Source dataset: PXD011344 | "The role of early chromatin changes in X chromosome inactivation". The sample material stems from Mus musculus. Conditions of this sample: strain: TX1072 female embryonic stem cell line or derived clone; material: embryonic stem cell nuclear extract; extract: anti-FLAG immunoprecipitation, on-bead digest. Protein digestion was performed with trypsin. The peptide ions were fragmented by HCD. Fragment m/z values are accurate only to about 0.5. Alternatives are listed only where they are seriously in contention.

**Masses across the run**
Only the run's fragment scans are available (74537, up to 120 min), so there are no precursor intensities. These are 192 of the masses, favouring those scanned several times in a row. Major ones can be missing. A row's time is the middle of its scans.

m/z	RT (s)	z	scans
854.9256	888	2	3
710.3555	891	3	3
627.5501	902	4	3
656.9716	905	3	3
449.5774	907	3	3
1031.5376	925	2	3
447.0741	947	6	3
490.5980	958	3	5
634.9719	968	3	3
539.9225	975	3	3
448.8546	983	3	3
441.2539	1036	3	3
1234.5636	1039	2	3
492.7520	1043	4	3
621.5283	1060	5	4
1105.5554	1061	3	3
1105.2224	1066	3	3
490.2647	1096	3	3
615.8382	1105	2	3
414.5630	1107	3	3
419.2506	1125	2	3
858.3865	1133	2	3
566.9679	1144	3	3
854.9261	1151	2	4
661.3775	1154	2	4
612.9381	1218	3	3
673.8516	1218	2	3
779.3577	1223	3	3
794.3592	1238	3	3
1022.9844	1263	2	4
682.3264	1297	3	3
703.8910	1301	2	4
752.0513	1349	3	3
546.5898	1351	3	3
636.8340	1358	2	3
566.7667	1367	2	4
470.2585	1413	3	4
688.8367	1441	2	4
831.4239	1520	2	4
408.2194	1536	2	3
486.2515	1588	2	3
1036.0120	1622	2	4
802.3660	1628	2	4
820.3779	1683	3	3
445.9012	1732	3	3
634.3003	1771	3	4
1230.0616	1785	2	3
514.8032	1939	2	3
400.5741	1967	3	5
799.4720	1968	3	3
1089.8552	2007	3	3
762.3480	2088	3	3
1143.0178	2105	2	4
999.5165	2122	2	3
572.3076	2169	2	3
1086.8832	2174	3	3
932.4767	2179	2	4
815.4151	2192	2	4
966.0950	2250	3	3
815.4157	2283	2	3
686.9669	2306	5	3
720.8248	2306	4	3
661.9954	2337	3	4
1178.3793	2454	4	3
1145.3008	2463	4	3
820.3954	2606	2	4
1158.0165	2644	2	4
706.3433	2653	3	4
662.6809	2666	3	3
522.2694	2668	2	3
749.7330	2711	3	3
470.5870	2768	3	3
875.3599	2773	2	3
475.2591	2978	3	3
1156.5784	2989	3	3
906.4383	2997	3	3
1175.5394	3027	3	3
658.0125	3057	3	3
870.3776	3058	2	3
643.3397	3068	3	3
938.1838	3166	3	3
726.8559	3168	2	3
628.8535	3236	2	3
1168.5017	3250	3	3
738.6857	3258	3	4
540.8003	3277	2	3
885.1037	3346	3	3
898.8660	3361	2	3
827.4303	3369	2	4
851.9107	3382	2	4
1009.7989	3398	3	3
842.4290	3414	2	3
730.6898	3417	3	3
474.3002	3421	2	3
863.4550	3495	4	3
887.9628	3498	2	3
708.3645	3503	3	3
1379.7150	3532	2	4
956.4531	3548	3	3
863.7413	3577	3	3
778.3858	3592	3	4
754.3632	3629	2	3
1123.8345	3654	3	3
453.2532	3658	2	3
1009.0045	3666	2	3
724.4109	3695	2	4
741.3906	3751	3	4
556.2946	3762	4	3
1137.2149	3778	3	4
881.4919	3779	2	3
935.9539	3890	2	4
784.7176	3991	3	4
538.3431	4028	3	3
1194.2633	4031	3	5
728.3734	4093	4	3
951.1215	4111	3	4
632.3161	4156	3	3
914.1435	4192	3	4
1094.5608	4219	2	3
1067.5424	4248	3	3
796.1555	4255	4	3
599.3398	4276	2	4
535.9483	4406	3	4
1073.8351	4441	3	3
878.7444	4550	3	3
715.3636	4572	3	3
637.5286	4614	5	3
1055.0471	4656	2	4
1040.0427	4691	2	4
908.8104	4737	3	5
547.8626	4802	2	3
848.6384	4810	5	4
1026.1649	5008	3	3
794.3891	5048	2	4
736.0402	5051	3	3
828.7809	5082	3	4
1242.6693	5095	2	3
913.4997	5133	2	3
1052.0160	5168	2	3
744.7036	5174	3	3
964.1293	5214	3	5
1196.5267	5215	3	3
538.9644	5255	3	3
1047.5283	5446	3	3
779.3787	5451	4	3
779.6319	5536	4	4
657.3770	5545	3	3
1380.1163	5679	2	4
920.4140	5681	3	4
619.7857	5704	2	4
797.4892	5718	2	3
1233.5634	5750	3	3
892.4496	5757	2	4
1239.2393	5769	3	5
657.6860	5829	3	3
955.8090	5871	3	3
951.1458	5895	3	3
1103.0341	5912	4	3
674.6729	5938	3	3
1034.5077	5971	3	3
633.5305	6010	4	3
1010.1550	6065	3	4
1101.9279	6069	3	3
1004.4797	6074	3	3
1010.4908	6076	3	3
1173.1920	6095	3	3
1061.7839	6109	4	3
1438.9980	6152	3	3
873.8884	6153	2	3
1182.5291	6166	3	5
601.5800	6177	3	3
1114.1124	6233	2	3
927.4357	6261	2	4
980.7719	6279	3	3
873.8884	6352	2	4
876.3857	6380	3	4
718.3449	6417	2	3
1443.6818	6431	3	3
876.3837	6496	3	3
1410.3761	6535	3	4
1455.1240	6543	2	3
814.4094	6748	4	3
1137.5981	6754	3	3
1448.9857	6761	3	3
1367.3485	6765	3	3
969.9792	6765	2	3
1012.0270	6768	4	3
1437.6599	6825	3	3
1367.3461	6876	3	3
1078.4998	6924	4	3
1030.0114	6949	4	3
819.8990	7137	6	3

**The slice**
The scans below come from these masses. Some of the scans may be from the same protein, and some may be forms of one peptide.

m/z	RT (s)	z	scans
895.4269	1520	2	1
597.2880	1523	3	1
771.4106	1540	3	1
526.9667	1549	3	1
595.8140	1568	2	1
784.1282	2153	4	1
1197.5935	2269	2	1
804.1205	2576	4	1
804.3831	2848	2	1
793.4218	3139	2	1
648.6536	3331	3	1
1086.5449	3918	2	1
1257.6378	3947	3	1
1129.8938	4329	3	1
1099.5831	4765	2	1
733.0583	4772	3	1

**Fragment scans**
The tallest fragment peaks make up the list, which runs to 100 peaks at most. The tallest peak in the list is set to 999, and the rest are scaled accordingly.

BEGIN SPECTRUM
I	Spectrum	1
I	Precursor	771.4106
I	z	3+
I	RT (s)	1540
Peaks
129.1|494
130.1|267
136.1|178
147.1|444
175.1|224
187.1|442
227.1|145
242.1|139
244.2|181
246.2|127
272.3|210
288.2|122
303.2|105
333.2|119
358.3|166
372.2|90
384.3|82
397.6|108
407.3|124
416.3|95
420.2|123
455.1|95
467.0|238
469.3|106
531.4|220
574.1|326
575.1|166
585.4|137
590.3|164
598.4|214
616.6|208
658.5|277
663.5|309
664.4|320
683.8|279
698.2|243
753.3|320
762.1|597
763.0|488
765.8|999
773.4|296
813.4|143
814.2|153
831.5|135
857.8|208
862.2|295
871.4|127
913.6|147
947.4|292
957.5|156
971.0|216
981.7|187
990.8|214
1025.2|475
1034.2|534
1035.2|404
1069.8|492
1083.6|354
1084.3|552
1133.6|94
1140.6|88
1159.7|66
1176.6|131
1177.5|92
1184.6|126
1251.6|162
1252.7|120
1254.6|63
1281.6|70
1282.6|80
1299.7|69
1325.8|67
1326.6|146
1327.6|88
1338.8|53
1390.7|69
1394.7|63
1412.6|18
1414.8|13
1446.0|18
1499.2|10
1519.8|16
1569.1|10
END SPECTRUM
Peaks accounted for: 147.1 is y1 +K | 246.2 is y2 +V | 333.2 is y3 +S | 420.2 is y4 +S | 590.3 is y6 +GI | 467.0 is y9 2+ +ARD | 531.4 is y10 2+ +E | 1176.6 is y11 +D | 1390.7 is y13 +TL | 857.8 is y16 2+ +PVQ | 971.0 is y18 2+ +PE | 244.2 is b2 +SR | 372.2 is b3 +K | 469.3 is b4 +P | 598.4 is b5 +E | 1251.6 is b11 | 862.2 is b15 2+ | 947.4 is b17 2+ +GI | 990.8 is b18 2+ +S | 1034.2 is b19 2+ +S | 1083.6 is b20 2+ +V | 129.1 is y1-H2O | 1159.7 is y11-NH3 | 913.6 is y17-H2O 2+ | 227.1 is b2-NH3 | 981.7 is b18-H2O 2+ | 1025.2 is b19-H2O 2+ | 765.8 is parent-H2O 3+ | 1177.5 is y11 isotope | 1252.7 is b11 isotope
Ranking: {"SRKPEPVQTLDEARDGISSVK": "99%"}
Source protein: WD repeat domain-containing protein 83 (Wdr83, Q9DAJ4)

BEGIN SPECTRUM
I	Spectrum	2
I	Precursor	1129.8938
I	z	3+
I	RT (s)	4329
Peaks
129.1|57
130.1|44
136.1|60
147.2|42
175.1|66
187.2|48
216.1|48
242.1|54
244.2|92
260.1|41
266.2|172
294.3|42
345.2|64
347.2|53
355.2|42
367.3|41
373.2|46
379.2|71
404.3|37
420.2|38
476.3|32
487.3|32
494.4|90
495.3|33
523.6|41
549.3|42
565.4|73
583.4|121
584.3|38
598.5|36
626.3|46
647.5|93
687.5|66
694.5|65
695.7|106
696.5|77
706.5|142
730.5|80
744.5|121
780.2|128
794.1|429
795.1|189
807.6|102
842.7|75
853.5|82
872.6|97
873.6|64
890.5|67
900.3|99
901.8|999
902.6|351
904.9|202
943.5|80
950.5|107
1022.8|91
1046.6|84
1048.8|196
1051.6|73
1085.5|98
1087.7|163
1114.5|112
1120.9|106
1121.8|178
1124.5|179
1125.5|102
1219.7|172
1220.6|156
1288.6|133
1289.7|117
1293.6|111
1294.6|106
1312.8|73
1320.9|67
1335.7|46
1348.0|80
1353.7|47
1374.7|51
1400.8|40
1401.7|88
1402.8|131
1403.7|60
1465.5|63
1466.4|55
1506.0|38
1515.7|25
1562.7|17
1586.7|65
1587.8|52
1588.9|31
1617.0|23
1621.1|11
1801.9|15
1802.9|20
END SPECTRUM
Peaks accounted for: 147.2 is y1 +K | 347.2 is y3 +EA | 549.3 is y5 +SD | 1219.7 is y11 | 1801.9 is y17 | 901.8 is y17 2+ | 1348.0 is y26 2+ | 266.2 is b3 +AGH | 379.2 is b4 +L | 494.4 is b5 +D | 565.4 is b6 +A | 694.5 is b7 +E | 1293.6 is b13 | 647.5 is b13 2+ | 695.7 is b14 2+ +P | 744.5 is b15 2+ +P | 1586.7 is b16 +V | 794.1 is b16 2+ | 1085.5 is b22 2+ | 476.3 is b5-H2O | 495.3 is b5 isotope | 1220.6 is y11 isotope | 1294.6 is b13 isotope | 1587.8 is b16 isotope | 1802.9 is y17 isotope
Ranking: {"AGHLDAEASGLRDPPVPPATTDPFLLAESDEAK": "99%"}
Source protein: Leucine zipper putative tumor suppressor 2 (Lzts2, Q91YU6)

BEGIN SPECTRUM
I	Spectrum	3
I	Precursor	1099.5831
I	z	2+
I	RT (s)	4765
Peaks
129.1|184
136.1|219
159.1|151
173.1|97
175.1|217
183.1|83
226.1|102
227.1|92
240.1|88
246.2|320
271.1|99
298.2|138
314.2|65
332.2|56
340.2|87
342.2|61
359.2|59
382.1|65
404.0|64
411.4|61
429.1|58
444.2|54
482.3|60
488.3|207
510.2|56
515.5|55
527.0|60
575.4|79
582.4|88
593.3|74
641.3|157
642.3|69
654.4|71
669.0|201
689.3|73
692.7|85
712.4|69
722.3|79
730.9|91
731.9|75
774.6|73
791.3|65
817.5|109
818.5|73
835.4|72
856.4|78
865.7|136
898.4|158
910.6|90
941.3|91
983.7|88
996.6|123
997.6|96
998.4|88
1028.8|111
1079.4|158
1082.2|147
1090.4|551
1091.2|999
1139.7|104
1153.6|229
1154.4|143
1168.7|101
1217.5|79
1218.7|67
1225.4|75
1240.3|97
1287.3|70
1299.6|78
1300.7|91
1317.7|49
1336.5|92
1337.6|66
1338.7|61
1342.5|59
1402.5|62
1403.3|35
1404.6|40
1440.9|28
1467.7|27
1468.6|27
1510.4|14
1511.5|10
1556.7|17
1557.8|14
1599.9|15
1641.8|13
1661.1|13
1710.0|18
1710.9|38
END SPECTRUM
Peaks accounted for: 175.1 is y1 +R | 246.2 is y2 +A | 488.3 is y4 +LE | 817.5 is y7 +SLE | 271.1 is b2 +NR | 641.3 is b5 +QLE | 898.4 is b7 +QE | 1139.7 is b9 +LQ | 1467.7 is b12 +QLS | 1710.0 is b14 +LE | 712.4 is y6-H2O | 1168.7 is y10-H2O | 382.1 is b3-NH3 | 1090.4 is parent-H2O 2+ | 642.3 is b5 isotope | 818.5 is y7 isotope | 1468.6 is b12 isotope
Ranking: {"NRQLEQELQQLSLELEAR via the M+1 peak": "98%"}
Source protein: Leucine zipper putative tumor suppressor 2 (Lzts2, Q91YU6)

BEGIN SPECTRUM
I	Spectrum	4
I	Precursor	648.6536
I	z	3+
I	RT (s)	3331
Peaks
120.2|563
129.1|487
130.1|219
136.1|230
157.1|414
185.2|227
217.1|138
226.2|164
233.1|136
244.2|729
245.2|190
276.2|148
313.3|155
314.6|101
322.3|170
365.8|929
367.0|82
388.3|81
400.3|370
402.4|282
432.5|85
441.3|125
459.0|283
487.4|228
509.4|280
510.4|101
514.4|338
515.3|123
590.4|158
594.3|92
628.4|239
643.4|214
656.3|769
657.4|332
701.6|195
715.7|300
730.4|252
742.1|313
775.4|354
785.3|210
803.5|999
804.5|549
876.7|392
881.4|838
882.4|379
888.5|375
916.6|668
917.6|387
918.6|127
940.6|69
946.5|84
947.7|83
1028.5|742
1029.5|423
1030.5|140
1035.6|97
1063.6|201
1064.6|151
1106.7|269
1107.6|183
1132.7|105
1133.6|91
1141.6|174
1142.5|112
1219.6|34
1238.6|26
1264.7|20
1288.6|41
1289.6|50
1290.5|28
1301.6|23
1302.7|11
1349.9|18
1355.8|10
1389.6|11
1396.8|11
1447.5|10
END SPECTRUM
Peaks accounted for: 244.2 is y2 +PK | 400.3 is y3 +R | 514.4 is y4 +N | 643.4 is y5 +E | 322.3 is y5 2+ | 730.4 is y6 +S | 365.8 is y6 2+ | 881.4 is y7 +C(+47.98) | 441.3 is y7 2+ | 1028.5 is y8 +F | 1141.6 is y9 +L | 1288.6 is y10 +F | 509.4 is b5 | 656.3 is b6 +F | 803.5 is b7 +F | 402.4 is b7 2+ | 916.6 is b8 +L | 459.0 is b8 2+ | 1063.6 is b9 +F | 1301.6 is b11 +C(+47.98)S | 715.7 is b12 2+ +E | 628.4 is a6 | 775.4 is a7 | 129.1 is a1 or y1-H2O | 226.2 is a2 or y2-H2O | 120.2 is F immonium | 510.4 is b5 isotope | 515.3 is y4 isotope | 657.4 is b6 isotope | 804.5 is b7 isotope | 882.4 is y7 isotope | 917.6 is b8 isotope | 1029.5 is y8 isotope | 1064.6 is b9 isotope | 1142.5 is y9 isotope | 1302.7 is b11 isotope
Ranking: {"RPPSAFFLFC(+47.98)SENRPK": "90%"}
Source protein: High mobility group protein B2 (Hmgb2, P30681)

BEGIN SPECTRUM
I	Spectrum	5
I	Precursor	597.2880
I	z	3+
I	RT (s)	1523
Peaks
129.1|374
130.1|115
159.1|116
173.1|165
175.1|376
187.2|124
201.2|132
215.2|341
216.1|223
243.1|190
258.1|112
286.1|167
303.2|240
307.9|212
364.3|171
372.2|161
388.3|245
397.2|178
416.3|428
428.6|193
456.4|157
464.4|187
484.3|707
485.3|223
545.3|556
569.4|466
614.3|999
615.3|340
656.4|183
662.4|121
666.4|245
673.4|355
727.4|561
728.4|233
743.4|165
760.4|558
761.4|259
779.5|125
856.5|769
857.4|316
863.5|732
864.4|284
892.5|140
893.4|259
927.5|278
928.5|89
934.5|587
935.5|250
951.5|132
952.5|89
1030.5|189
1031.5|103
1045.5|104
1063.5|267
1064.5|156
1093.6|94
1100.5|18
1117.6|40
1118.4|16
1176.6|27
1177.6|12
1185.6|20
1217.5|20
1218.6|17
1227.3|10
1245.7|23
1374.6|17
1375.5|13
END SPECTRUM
Peaks accounted for: 175.1 is y1 +R | 303.2 is y2 +Q | 416.3 is y3 +L | 545.3 is y4 +E | 673.4 is y5 +Q | 760.4 is y6 +S | 863.5 is y7 +C | 934.5 is y8 +A | 1063.5 is y9 +E | 1176.6 is y10 +L | 243.1 is b4 2+ | 614.3 is b5 +E | 307.9 is b5 2+ | 727.4 is b6 +L | 364.3 is b6 2+ | 856.5 is b7 +E | 428.6 is b7 2+ | 927.5 is b8 +A | 464.4 is b8 2+ | 1030.5 is b9 +C | 1117.6 is b10 +S | 1245.7 is b11 +Q | 1374.6 is b12 +E | 286.1 is y2-NH3 | 656.4 is y5-NH3 | 743.4 is y6-NH3 | 1045.5 is y9-H2O | 1100.5 is b10-NH3 | 1217.5 is a11 | 615.3 is b5 isotope | 728.4 is b6 isotope | 761.4 is y6 isotope | 857.4 is b7 isotope | 864.4 is y7 isotope | 928.5 is b8 isotope | 935.5 is y8 isotope | 1031.5 is b9 isotope | 1064.5 is y9 isotope | 1118.4 is b10 isotope | 1177.6 is y10 isotope | 1375.5 is b12 isotope
Ranking: {"AREQELEACSQELQR": "99%"}
Source protein: Leucine zipper putative tumor suppressor 2 (Lzts2, Q91YU6)

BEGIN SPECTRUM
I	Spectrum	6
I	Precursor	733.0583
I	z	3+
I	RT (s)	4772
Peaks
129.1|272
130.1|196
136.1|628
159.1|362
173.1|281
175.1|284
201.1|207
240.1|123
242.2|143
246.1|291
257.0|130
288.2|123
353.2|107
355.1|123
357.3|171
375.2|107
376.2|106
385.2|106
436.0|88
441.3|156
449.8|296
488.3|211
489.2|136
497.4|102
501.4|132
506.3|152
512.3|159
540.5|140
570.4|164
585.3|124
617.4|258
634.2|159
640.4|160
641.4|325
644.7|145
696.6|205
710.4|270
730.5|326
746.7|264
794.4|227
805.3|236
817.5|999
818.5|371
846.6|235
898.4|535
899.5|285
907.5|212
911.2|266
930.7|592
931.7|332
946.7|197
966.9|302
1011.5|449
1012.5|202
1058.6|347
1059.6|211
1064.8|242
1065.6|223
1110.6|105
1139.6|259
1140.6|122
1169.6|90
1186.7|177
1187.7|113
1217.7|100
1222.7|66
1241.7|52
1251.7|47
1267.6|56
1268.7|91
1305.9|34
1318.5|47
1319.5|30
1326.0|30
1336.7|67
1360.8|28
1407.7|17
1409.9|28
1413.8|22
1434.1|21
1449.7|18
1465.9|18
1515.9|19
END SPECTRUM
Peaks accounted for: 175.1 is y1 +R | 246.1 is y2 +A | 375.2 is y3 +E | 488.3 is y4 +L | 617.4 is y5 +E | 730.5 is y6 +L | 817.5 is y7 +S | 930.7 is y8 +L | 1058.6 is y9 +Q | 1186.7 is y10 +Q | 136.1 is b2 2+ +NR | 512.3 is b4 +QL | 641.4 is b5 +E | 385.2 is b6 2+ +Q | 898.4 is b7 +E | 449.8 is b7 2+ | 1011.5 is b8 +L | 506.3 is b8 2+ | 1139.6 is b9 +Q | 570.4 is b9 2+ | 1267.6 is b10 +Q | 634.2 is b10 2+ | 1169.6 is y10-NH3 | 846.6 is b14-H2O 2+ | 818.5 is y7 isotope | 899.5 is b7 isotope | 931.7 is y8 isotope | 1012.5 is b8 isotope | 1059.6 is y9 isotope | 1140.6 is b9 isotope | 1187.7 is y10 isotope
Ranking: {"NRQLEQELQQLSLELEAR": "99%"}
Source protein: Leucine zipper putative tumor suppressor 2 (Lzts2, Q91YU6)

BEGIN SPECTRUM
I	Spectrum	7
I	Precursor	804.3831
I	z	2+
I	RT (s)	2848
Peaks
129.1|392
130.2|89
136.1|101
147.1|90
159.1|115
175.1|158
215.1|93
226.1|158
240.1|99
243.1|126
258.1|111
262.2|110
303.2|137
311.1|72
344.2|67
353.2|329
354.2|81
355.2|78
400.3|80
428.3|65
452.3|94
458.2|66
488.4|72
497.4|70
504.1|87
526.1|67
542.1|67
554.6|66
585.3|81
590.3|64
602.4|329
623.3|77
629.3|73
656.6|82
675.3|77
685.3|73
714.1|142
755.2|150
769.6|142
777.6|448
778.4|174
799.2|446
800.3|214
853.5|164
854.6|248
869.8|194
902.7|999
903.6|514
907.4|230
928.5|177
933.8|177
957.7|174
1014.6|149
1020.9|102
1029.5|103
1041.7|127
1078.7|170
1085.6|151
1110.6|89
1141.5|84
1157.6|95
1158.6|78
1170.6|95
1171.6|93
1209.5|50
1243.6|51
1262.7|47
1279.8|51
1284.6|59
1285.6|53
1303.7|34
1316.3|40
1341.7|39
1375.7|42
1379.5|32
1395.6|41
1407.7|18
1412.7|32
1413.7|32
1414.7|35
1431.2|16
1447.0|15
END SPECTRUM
Peaks accounted for: -
Ranking: not identified

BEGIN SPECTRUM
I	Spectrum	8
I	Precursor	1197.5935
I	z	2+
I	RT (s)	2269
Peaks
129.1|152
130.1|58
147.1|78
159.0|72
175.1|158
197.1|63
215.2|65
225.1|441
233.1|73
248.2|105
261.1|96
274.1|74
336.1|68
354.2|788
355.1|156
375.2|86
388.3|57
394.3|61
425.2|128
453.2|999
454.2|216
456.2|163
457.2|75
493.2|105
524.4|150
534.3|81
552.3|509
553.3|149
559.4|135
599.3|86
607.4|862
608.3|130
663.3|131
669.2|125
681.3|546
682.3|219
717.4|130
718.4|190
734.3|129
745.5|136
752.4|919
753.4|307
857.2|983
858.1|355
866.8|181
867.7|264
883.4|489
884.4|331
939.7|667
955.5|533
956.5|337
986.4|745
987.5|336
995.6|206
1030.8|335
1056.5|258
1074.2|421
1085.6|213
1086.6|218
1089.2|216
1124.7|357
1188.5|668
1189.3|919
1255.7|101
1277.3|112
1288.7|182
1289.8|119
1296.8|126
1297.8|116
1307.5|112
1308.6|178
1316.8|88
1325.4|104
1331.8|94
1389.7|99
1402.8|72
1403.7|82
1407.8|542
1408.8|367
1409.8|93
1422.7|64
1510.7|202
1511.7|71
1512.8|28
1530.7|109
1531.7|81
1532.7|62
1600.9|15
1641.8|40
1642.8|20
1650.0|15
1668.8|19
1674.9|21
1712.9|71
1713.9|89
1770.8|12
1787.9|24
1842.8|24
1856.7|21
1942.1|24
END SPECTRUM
Peaks accounted for: 147.1 is y1 +K | 248.2 is y2 +T | 607.4 is y5 +PYV | 1308.6 is y11 | 559.4 is b5 | 745.5 is b6 +W | 1086.6 is b9 +NNL | 1288.7 is b11 +SD | 1402.8 is b12 +N | 1787.9 is b15 +EKQ | 1074.2 is b18 2+ +PYV | 129.1 is y1-H2O | 493.2 is y4-NH3 | 718.4 is y6-NH3 | 1403.7 is y12-H2O | 225.1 is b2-NH3 | 955.5 is b8-H2O | 1641.8 is b14-H2O | 1770.8 is b15-NH3 | 717.4 is a6 or y6-H2O | 1124.7 is b19 2+ or y19-H2O 2+ | 1188.5 is parent-H2O 2+ | 159.0 is W immonium | 608.3 is y5 isotope | 956.5 is b8-H2O isotope | 1289.8 is b11 isotope
Ranking: {"KLGEMWNNLSDNEKQPYVTK": "90%"}
Source protein: High mobility group protein B3 (Hmgb3, O54879)

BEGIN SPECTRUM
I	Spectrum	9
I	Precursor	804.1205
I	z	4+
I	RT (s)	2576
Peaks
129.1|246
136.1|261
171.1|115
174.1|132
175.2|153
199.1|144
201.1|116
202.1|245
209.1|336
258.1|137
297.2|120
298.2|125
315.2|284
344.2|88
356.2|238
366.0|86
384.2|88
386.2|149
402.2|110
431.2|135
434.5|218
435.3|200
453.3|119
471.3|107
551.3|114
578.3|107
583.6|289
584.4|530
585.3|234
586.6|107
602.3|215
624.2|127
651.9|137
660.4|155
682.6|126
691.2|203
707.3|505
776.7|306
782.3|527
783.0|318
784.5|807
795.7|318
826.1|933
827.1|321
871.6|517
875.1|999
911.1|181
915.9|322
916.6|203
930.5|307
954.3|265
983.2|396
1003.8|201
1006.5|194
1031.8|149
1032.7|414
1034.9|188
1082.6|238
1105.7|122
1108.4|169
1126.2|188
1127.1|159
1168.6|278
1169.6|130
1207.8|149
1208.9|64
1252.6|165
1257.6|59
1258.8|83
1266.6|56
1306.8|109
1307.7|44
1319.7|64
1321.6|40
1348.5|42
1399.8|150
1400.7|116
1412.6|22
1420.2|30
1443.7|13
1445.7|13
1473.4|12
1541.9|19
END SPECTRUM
Peaks accounted for: 175.2 is y1 +R | 386.2 is y4 +GPG | 707.3 is y7 +PSH | 1168.6 is y12 | 875.1 is y17 2+ | 1003.8 is y20 2+ +GAE | 1031.8 is y21 2+ +G | 1082.6 is y22 2+ +T | 1126.2 is y23 2+ +S | 1207.8 is y24 2+ +Y | 1306.8 is y26 2+ +PT | 871.6 is y26 3+ | 202.1 is b2 +NS | 315.2 is b3 +L | 402.2 is b4 +S | 602.3 is b6 +SL | 782.3 is b16 2+ | 983.2 is y21-H3PO4 2+ | 1257.6 is y26-H3PO4 2+ | 297.2 is b3-H2O | 298.2 is b3-NH3 | 384.2 is b4-H2O | 471.3 is b5-H2O | 1319.7 is b14-NH3 | 174.1 is a2 | 551.3 is y16 3+ or y17-H3PO4 3+ | 826.1 is y17-H3PO4 2+ or y16 2+ | 136.1 is Y immonium | 1169.6 is y12 isotope
Ranking: {"NSLSSLPTYSTGGAEPTTNS(+79.97)PGGHLPSHGPGR": "65%", "NSLSSLPTYSTGGAEPTT(+79.97)NSPGGHLPSHGPGR": "15%", "NSLSSLPTYSTGGAEPT(+79.97)TNSPGGHLPSHGPGR": "10%"}
The fragments leave the site open.
Source protein: Leucine zipper putative tumor suppressor 2 (Lzts2, Q91YU6)

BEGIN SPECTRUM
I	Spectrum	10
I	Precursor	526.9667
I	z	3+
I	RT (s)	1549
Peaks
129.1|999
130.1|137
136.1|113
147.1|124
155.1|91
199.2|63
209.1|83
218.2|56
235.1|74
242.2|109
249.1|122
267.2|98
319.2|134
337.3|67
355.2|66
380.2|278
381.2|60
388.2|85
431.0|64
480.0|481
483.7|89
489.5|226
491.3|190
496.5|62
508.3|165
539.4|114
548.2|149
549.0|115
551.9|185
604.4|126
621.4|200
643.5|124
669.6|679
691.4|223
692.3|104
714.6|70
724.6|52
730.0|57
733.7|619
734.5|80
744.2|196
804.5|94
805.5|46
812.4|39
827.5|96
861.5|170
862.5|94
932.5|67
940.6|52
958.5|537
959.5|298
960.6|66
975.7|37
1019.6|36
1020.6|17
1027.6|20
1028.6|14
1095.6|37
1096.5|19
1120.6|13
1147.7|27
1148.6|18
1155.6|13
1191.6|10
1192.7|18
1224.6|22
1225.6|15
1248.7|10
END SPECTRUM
Peaks accounted for: 147.1 is y1 +K | 218.2 is y2 +A | 319.2 is y3 +T | 491.3 is y5 +GD | 691.4 is y7 +SI | 804.5 is y8 +L | 861.5 is y9 +G | 958.5 is y10 +P | 480.0 is y10 2+ | 1095.6 is y11 +H | 548.2 is y11 2+ | 1224.6 is y12 +E | 669.6 is y13 2+ +I | 733.7 is y14 2+ +K | 489.5 is y14 3+ | 242.2 is b2 +IK | 355.2 is b3 +I | 621.4 is b5 +EH | 388.2 is b7 2+ +PG | 975.7 is b9 +LS | 129.1 is y1-H2O | 940.6 is y10-H2O | 539.4 is y11-H2O 2+ | 724.6 is y14-H2O 2+ | 604.4 is y6 or b5-NH3 | 692.3 is y7 isotope | 805.5 is y8 isotope | 862.5 is y9 isotope | 959.5 is y10 isotope | 1096.5 is y11 isotope | 1225.6 is y12 isotope
Ranking: {"IKIEHPGLSIGDTAK": "99%"}
Source protein: High mobility group protein B2 (Hmgb2, P30681)

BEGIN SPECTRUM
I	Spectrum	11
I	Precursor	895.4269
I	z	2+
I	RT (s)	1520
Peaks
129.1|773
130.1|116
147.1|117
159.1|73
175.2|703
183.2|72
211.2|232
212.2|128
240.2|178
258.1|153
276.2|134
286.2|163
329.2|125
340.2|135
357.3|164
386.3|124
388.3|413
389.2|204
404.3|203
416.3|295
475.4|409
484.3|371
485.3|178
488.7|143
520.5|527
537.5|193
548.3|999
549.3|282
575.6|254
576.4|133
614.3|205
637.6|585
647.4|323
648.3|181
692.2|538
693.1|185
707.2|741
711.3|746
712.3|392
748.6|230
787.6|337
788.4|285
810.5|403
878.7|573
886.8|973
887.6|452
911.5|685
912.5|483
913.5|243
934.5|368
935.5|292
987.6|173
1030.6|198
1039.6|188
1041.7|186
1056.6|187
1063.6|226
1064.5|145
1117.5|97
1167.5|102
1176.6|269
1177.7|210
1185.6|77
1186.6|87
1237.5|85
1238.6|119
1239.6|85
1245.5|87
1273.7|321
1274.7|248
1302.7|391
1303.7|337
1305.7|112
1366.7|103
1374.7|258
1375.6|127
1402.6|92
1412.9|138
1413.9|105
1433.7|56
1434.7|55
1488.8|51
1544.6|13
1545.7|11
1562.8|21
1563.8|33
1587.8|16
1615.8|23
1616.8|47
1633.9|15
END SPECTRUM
Same neutral mass as scan 5, in a different charge state and at about the same time. Shared peaks include that scan's b10, b11, b12, y1, y3, y8, y9 and y10.
Peaks accounted for: 175.2 is y1 +R | 416.3 is y3 +LQ | 934.5 is y8 | 1063.6 is y9 +E | 1176.6 is y10 +L | 1305.7 is y11 +E | 1433.7 is y12 +Q | 1562.8 is y13 +E | 357.3 is b3 +ARE | 614.3 is b5 +QE | 1030.6 is b9 | 1117.5 is b10 +S | 1245.5 is b11 +Q | 1374.7 is b12 +E | 1615.8 is b14 +LQ | 286.2 is y2-NH3 | 1544.6 is y13-H2O | 211.2 is b2-NH3 | 340.2 is b3-NH3 | 329.2 is a3 | 1587.8 is a14 | 886.8 is parent-H2O 2+ | 1064.5 is y9 isotope | 1177.7 is y10 isotope | 1375.6 is b12 isotope | 1434.7 is y12 isotope
Ranking: {"AREQELEACSQELQR": "99%"}
Source protein: Leucine zipper putative tumor suppressor 2 (Lzts2, Q91YU6)

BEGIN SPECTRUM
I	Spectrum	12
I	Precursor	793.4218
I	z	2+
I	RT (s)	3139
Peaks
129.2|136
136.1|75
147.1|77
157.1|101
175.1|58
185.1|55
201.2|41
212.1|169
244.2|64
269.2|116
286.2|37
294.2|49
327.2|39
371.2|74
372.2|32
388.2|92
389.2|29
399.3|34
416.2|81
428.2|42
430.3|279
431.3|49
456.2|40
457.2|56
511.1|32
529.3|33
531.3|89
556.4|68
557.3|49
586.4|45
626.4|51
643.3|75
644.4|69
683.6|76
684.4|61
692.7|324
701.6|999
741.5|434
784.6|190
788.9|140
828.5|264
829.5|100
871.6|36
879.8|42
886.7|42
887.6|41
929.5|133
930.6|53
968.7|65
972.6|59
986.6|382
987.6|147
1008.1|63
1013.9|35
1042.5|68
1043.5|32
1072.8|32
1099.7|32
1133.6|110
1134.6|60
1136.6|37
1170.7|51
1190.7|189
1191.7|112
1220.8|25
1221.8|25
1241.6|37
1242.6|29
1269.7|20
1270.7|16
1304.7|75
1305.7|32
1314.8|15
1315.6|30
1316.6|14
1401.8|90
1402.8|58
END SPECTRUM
Peaks accounted for: 175.1 is y1 +R | 430.3 is y4 +PSA | 531.3 is y5 +T | 741.5 is y7 +PL | 828.5 is y8 +S | 929.5 is y9 +T | 986.6 is y10 +G | 1133.6 is y11 +F | 1190.7 is y12 +G | 1304.7 is y13 +N | 1401.8 is y14 +P | 701.6 is y14 2+ | 185.1 is b2 +AI | 626.4 is y6-H2O | 692.7 is y14-H2O 2+ | 157.1 is a2 or y1-H2O | 784.6 is parent-H2O 2+ | 431.3 is y4 isotope | 829.5 is y8 isotope | 930.6 is y9 isotope | 987.6 is y10 isotope | 1134.6 is y11 isotope | 1191.7 is y12 isotope | 1305.7 is y13 isotope | 1402.8 is y14 isotope
Ranking: {"AIPNGFGTSPLTPSAR": "99%"}
Source protein: Nuclear distribution protein nudE-like 1 (Ndel1, Q9ERR1)

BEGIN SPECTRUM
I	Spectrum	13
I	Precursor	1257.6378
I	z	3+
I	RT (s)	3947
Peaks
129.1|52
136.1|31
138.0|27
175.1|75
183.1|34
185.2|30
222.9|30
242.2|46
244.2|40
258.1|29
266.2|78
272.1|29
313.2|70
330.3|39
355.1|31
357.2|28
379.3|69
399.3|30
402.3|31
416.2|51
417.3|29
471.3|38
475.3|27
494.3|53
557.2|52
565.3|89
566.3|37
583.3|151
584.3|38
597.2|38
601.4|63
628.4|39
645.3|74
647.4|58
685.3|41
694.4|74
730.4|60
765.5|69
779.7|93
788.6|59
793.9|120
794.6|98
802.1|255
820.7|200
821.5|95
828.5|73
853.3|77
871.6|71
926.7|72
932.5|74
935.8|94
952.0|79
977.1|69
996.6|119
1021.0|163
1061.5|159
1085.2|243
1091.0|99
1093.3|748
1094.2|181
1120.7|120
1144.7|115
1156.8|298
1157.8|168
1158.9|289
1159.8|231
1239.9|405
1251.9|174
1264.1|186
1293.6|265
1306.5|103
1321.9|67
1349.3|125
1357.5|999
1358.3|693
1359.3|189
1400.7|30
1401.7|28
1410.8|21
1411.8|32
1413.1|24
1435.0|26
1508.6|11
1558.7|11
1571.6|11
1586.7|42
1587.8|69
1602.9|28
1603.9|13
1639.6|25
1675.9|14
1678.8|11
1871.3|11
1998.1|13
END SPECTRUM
Relative to scan 2, this peptide measures about 383.23 Da heavier. Recurring here: scan 2's b5, b6, b7, b13, b13 2+, b16, b16 2+ and b22 2+. Shifted by that mass, divided by the ion's charge: scan 2's y3 to 730.4 (y6 here), y5 to 932.5 (y8 here), y11 to 1602.9 (y14 here), y17 2+ to 1093.3 (y20 2+ here).
Peaks accounted for: 175.1 is y1 +R | 402.3 is y3 +VQ | 601.4 is y5 +AK | 730.4 is y6 +E | 932.5 is y8 +SD | 1061.5 is y9 +E | 1602.9 is y14 | 802.1 is y14 2+ | 1093.3 is y20 2+ | 1239.9 is y23 2+ +PPV | 1639.6 is y31 2+ | 129.1 is b2 +AG | 266.2 is b3 +H | 379.3 is b4 +L | 494.3 is b5 +D | 565.3 is b6 +A | 694.4 is b7 +E | 765.5 is b8 +A | 1293.6 is b13 | 647.4 is b13 2+ | 1586.7 is b16 +PPV | 793.9 is b16 2+ | 926.7 is b19 2+ +PPA | 977.1 is b20 2+ +T | 1085.2 is b22 2+ +TD | 1264.1 is b25 2+ +PFL | 583.3 is y5-H2O | 828.5 is y7-NH3 | 1251.9 is parent-H2O 3+ | 566.3 is b6 isotope | 1603.9 is y14 isotope
Ranking: {"AGHLDAEASGLRDPPVPPATTDPFLLAESDEAKVQR": "99%"}
Source protein: Leucine zipper putative tumor suppressor 2 (Lzts2, Q91YU6)

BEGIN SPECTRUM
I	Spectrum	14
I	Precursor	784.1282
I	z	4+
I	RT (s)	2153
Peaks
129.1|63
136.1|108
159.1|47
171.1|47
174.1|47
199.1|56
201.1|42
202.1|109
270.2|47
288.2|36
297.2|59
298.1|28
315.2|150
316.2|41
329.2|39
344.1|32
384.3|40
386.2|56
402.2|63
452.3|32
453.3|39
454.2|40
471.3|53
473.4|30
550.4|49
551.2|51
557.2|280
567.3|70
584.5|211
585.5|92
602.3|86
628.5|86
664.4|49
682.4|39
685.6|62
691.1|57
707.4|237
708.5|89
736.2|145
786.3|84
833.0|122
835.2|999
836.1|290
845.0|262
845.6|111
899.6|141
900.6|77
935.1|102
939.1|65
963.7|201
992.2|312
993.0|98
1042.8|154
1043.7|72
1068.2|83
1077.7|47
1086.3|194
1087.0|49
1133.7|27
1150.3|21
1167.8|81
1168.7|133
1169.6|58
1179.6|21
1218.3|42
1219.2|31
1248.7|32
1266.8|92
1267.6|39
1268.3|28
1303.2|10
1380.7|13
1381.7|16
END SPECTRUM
Peaks accounted for: 329.2 is y3 +PGR | 386.2 is y4 +G | 707.4 is y7 +PSH | 1168.7 is y12 | 628.5 is y13 2+ +S | 736.2 is y15 2+ +TN | 786.3 is y16 2+ +T | 835.2 is y17 2+ +P | 557.2 is y17 3+ | 899.6 is y18 2+ +E | 935.1 is y19 2+ +A | 963.7 is y20 2+ +G | 992.2 is y21 2+ +G | 1042.8 is y22 2+ +T | 1086.3 is y23 2+ +S | 1167.8 is y24 2+ +Y | 1218.3 is y25 2+ +T | 1266.8 is y26 2+ +P | 845.0 is y26 3+ | 202.1 is b2 +NS | 315.2 is b3 +L | 402.2 is b4 +S | 602.3 is b6 +SL | 297.2 is b3-H2O | 384.3 is b4-H2O | 471.3 is b5-H2O | 682.4 is b7-NH3 | 174.1 is a2 | 136.1 is Y immonium | 708.5 is y7 isotope | 1169.6 is y12 isotope
Ranking: {"NSLSSLPTYSTGGAEPTTNSPGGHLPSHGPGR": "99%"}
Source protein: Leucine zipper putative tumor suppressor 2 (Lzts2, Q91YU6)

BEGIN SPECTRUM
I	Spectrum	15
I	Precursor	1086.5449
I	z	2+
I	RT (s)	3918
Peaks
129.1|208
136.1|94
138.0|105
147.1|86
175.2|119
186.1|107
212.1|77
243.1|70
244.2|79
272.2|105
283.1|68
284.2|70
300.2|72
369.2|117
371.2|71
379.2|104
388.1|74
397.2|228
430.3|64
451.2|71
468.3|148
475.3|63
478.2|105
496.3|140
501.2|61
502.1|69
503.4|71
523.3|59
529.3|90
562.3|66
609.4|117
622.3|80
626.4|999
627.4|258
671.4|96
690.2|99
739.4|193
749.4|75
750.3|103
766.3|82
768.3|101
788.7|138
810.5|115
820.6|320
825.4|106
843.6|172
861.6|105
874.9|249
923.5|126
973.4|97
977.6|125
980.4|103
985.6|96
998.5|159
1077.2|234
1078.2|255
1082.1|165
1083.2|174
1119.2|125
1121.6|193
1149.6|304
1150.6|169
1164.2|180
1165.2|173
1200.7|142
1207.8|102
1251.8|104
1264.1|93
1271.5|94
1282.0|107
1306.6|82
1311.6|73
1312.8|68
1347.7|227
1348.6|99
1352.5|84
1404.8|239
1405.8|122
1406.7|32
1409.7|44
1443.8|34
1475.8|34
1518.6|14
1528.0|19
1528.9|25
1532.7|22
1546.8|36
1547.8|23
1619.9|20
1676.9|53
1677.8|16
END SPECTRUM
Peaks accounted for: 175.2 is y1 +R | 272.2 is y2 +P | 529.3 is y5 +PCG | 626.4 is y6 +P | 739.4 is y7 +L | 810.5 is y8 +A | 923.5 is y9 +L | 1149.6 is y11 +PE | 1347.7 is y13 +PT | 1404.8 is y14 +G | 1475.8 is y15 +A | 1532.7 is y16 +G | 1619.9 is y17 +S | 1676.9 is y18 +G | 212.1 is b3 +GGP | 397.2 is b6 +GGA | 496.3 is b7 +V | 768.3 is b11 | 825.4 is b12 +G | 1546.8 is b19 | 609.4 is y6-NH3 | 379.2 is b6-H2O | 478.2 is b7-H2O | 622.3 is b9-H2O | 750.3 is b11-H2O | 1528.9 is b19-H2O | 369.2 is a6 | 468.3 is a7 | 627.4 is y6 isotope | 1150.6 is y11 isotope | 1348.6 is y13 isotope | 1405.8 is y14 isotope | 1547.8 is b19 isotope | 1677.8 is y18 isotope
Ranking: {"GGPGGAVGSGAGPTPELALPPCGPR": "99%"}
Source protein: Coiled-coil domain-containing protein 85B (Ccdc85b, Q6PDY0)

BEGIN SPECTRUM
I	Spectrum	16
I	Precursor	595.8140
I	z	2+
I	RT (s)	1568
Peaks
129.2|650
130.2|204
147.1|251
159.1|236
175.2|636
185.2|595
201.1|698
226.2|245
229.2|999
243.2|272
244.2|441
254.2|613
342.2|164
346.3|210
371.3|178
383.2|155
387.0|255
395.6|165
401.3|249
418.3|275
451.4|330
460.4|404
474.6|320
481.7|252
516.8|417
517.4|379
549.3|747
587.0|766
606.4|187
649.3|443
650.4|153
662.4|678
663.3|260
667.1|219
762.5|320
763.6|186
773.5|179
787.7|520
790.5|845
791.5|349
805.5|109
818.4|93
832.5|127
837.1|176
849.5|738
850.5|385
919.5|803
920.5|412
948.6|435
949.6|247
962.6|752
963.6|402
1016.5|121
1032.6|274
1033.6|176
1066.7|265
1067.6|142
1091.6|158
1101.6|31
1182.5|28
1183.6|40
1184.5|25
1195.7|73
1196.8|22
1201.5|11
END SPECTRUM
Peaks accounted for: 175.2 is y1 +R | 418.3 is y3 +KD | 549.3 is y4 +M | 662.4 is y5 +I | 790.5 is y6 +Q | 919.5 is y7 +E | 460.4 is y7 2+ | 1032.6 is y8 +L | 516.8 is y8 2+ | 159.1 is b2 +GT | 401.3 is b4 +LE | 773.5 is b7 +QIM | 1016.5 is b9 +KD | 254.2 is b3-H2O | 383.2 is b4-H2O | 244.2 is a3 | 451.4 is b8 2+ or y7-H2O 2+ | 587.0 is parent-H2O 2+ | 663.3 is y5 isotope | 791.5 is y6 isotope | 920.5 is y7 isotope | 1033.6 is y8 isotope
Ranking: {"GTLEQIMKDR": "99%"}
Source protein: Serine/threonine-protein kinase MARK2 (Mark2, Q05512) (or a close relative)

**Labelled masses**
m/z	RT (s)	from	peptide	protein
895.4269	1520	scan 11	AREQELEACSQELQR	Lzts2
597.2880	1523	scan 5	AREQELEACSQELQR	Lzts2
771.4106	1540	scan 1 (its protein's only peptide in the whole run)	SRKPEPVQTLDEARDGISSVK	Wdr83 (rests on one peptide)
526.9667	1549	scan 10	IKIEHPGLSIGDTAK	Hmgb2
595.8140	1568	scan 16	GTLEQIMKDR	Mark2 (or a close relative)
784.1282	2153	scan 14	NSLSSLPTYSTGGAEPTTNSPGGHLPSHGPGR	Lzts2
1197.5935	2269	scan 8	KLGEMWNNLSDNEKQPYVTK	Hmgb3
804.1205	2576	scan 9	NSLSSLPTYSTGGAEPTTNS(+79.97)PGGHLPSHGPGR (site uncertain)	Lzts2
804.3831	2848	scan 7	unlabelled	-
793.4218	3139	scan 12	AIPNGFGTSPLTPSAR	Ndel1
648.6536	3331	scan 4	RPPSAFFLFC(+47.98)SENRPK	Hmgb2
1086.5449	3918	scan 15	GGPGGAVGSGAGPTPELALPPCGPR	Ccdc85b
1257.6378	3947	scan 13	AGHLDAEASGLRDPPVPPATTDPFLLAESDEAKVQR	Lzts2
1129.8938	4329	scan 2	AGHLDAEASGLRDPPVPPATTDPFLLAESDEAK	Lzts2
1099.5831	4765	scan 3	NRQLEQELQQLSLELEAR via the M+1 peak	Lzts2
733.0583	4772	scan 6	NRQLEQELQQLSLELEAR	Lzts2

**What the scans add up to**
- Scans 2, 3, 5, 6, 9, 11, 13 and 14: 5 peptides of Leucine zipper putative tumor suppressor 2 (Lzts2, Q91YU6). These scans cover residues 223-254, 503-517, 529-564 and 630-647 of its 671 residues.
- Scans 4 and 10: 2 peptides of High mobility group protein B2 (Hmgb2, P30681). These scans cover residues 97-127 of its 210 residues.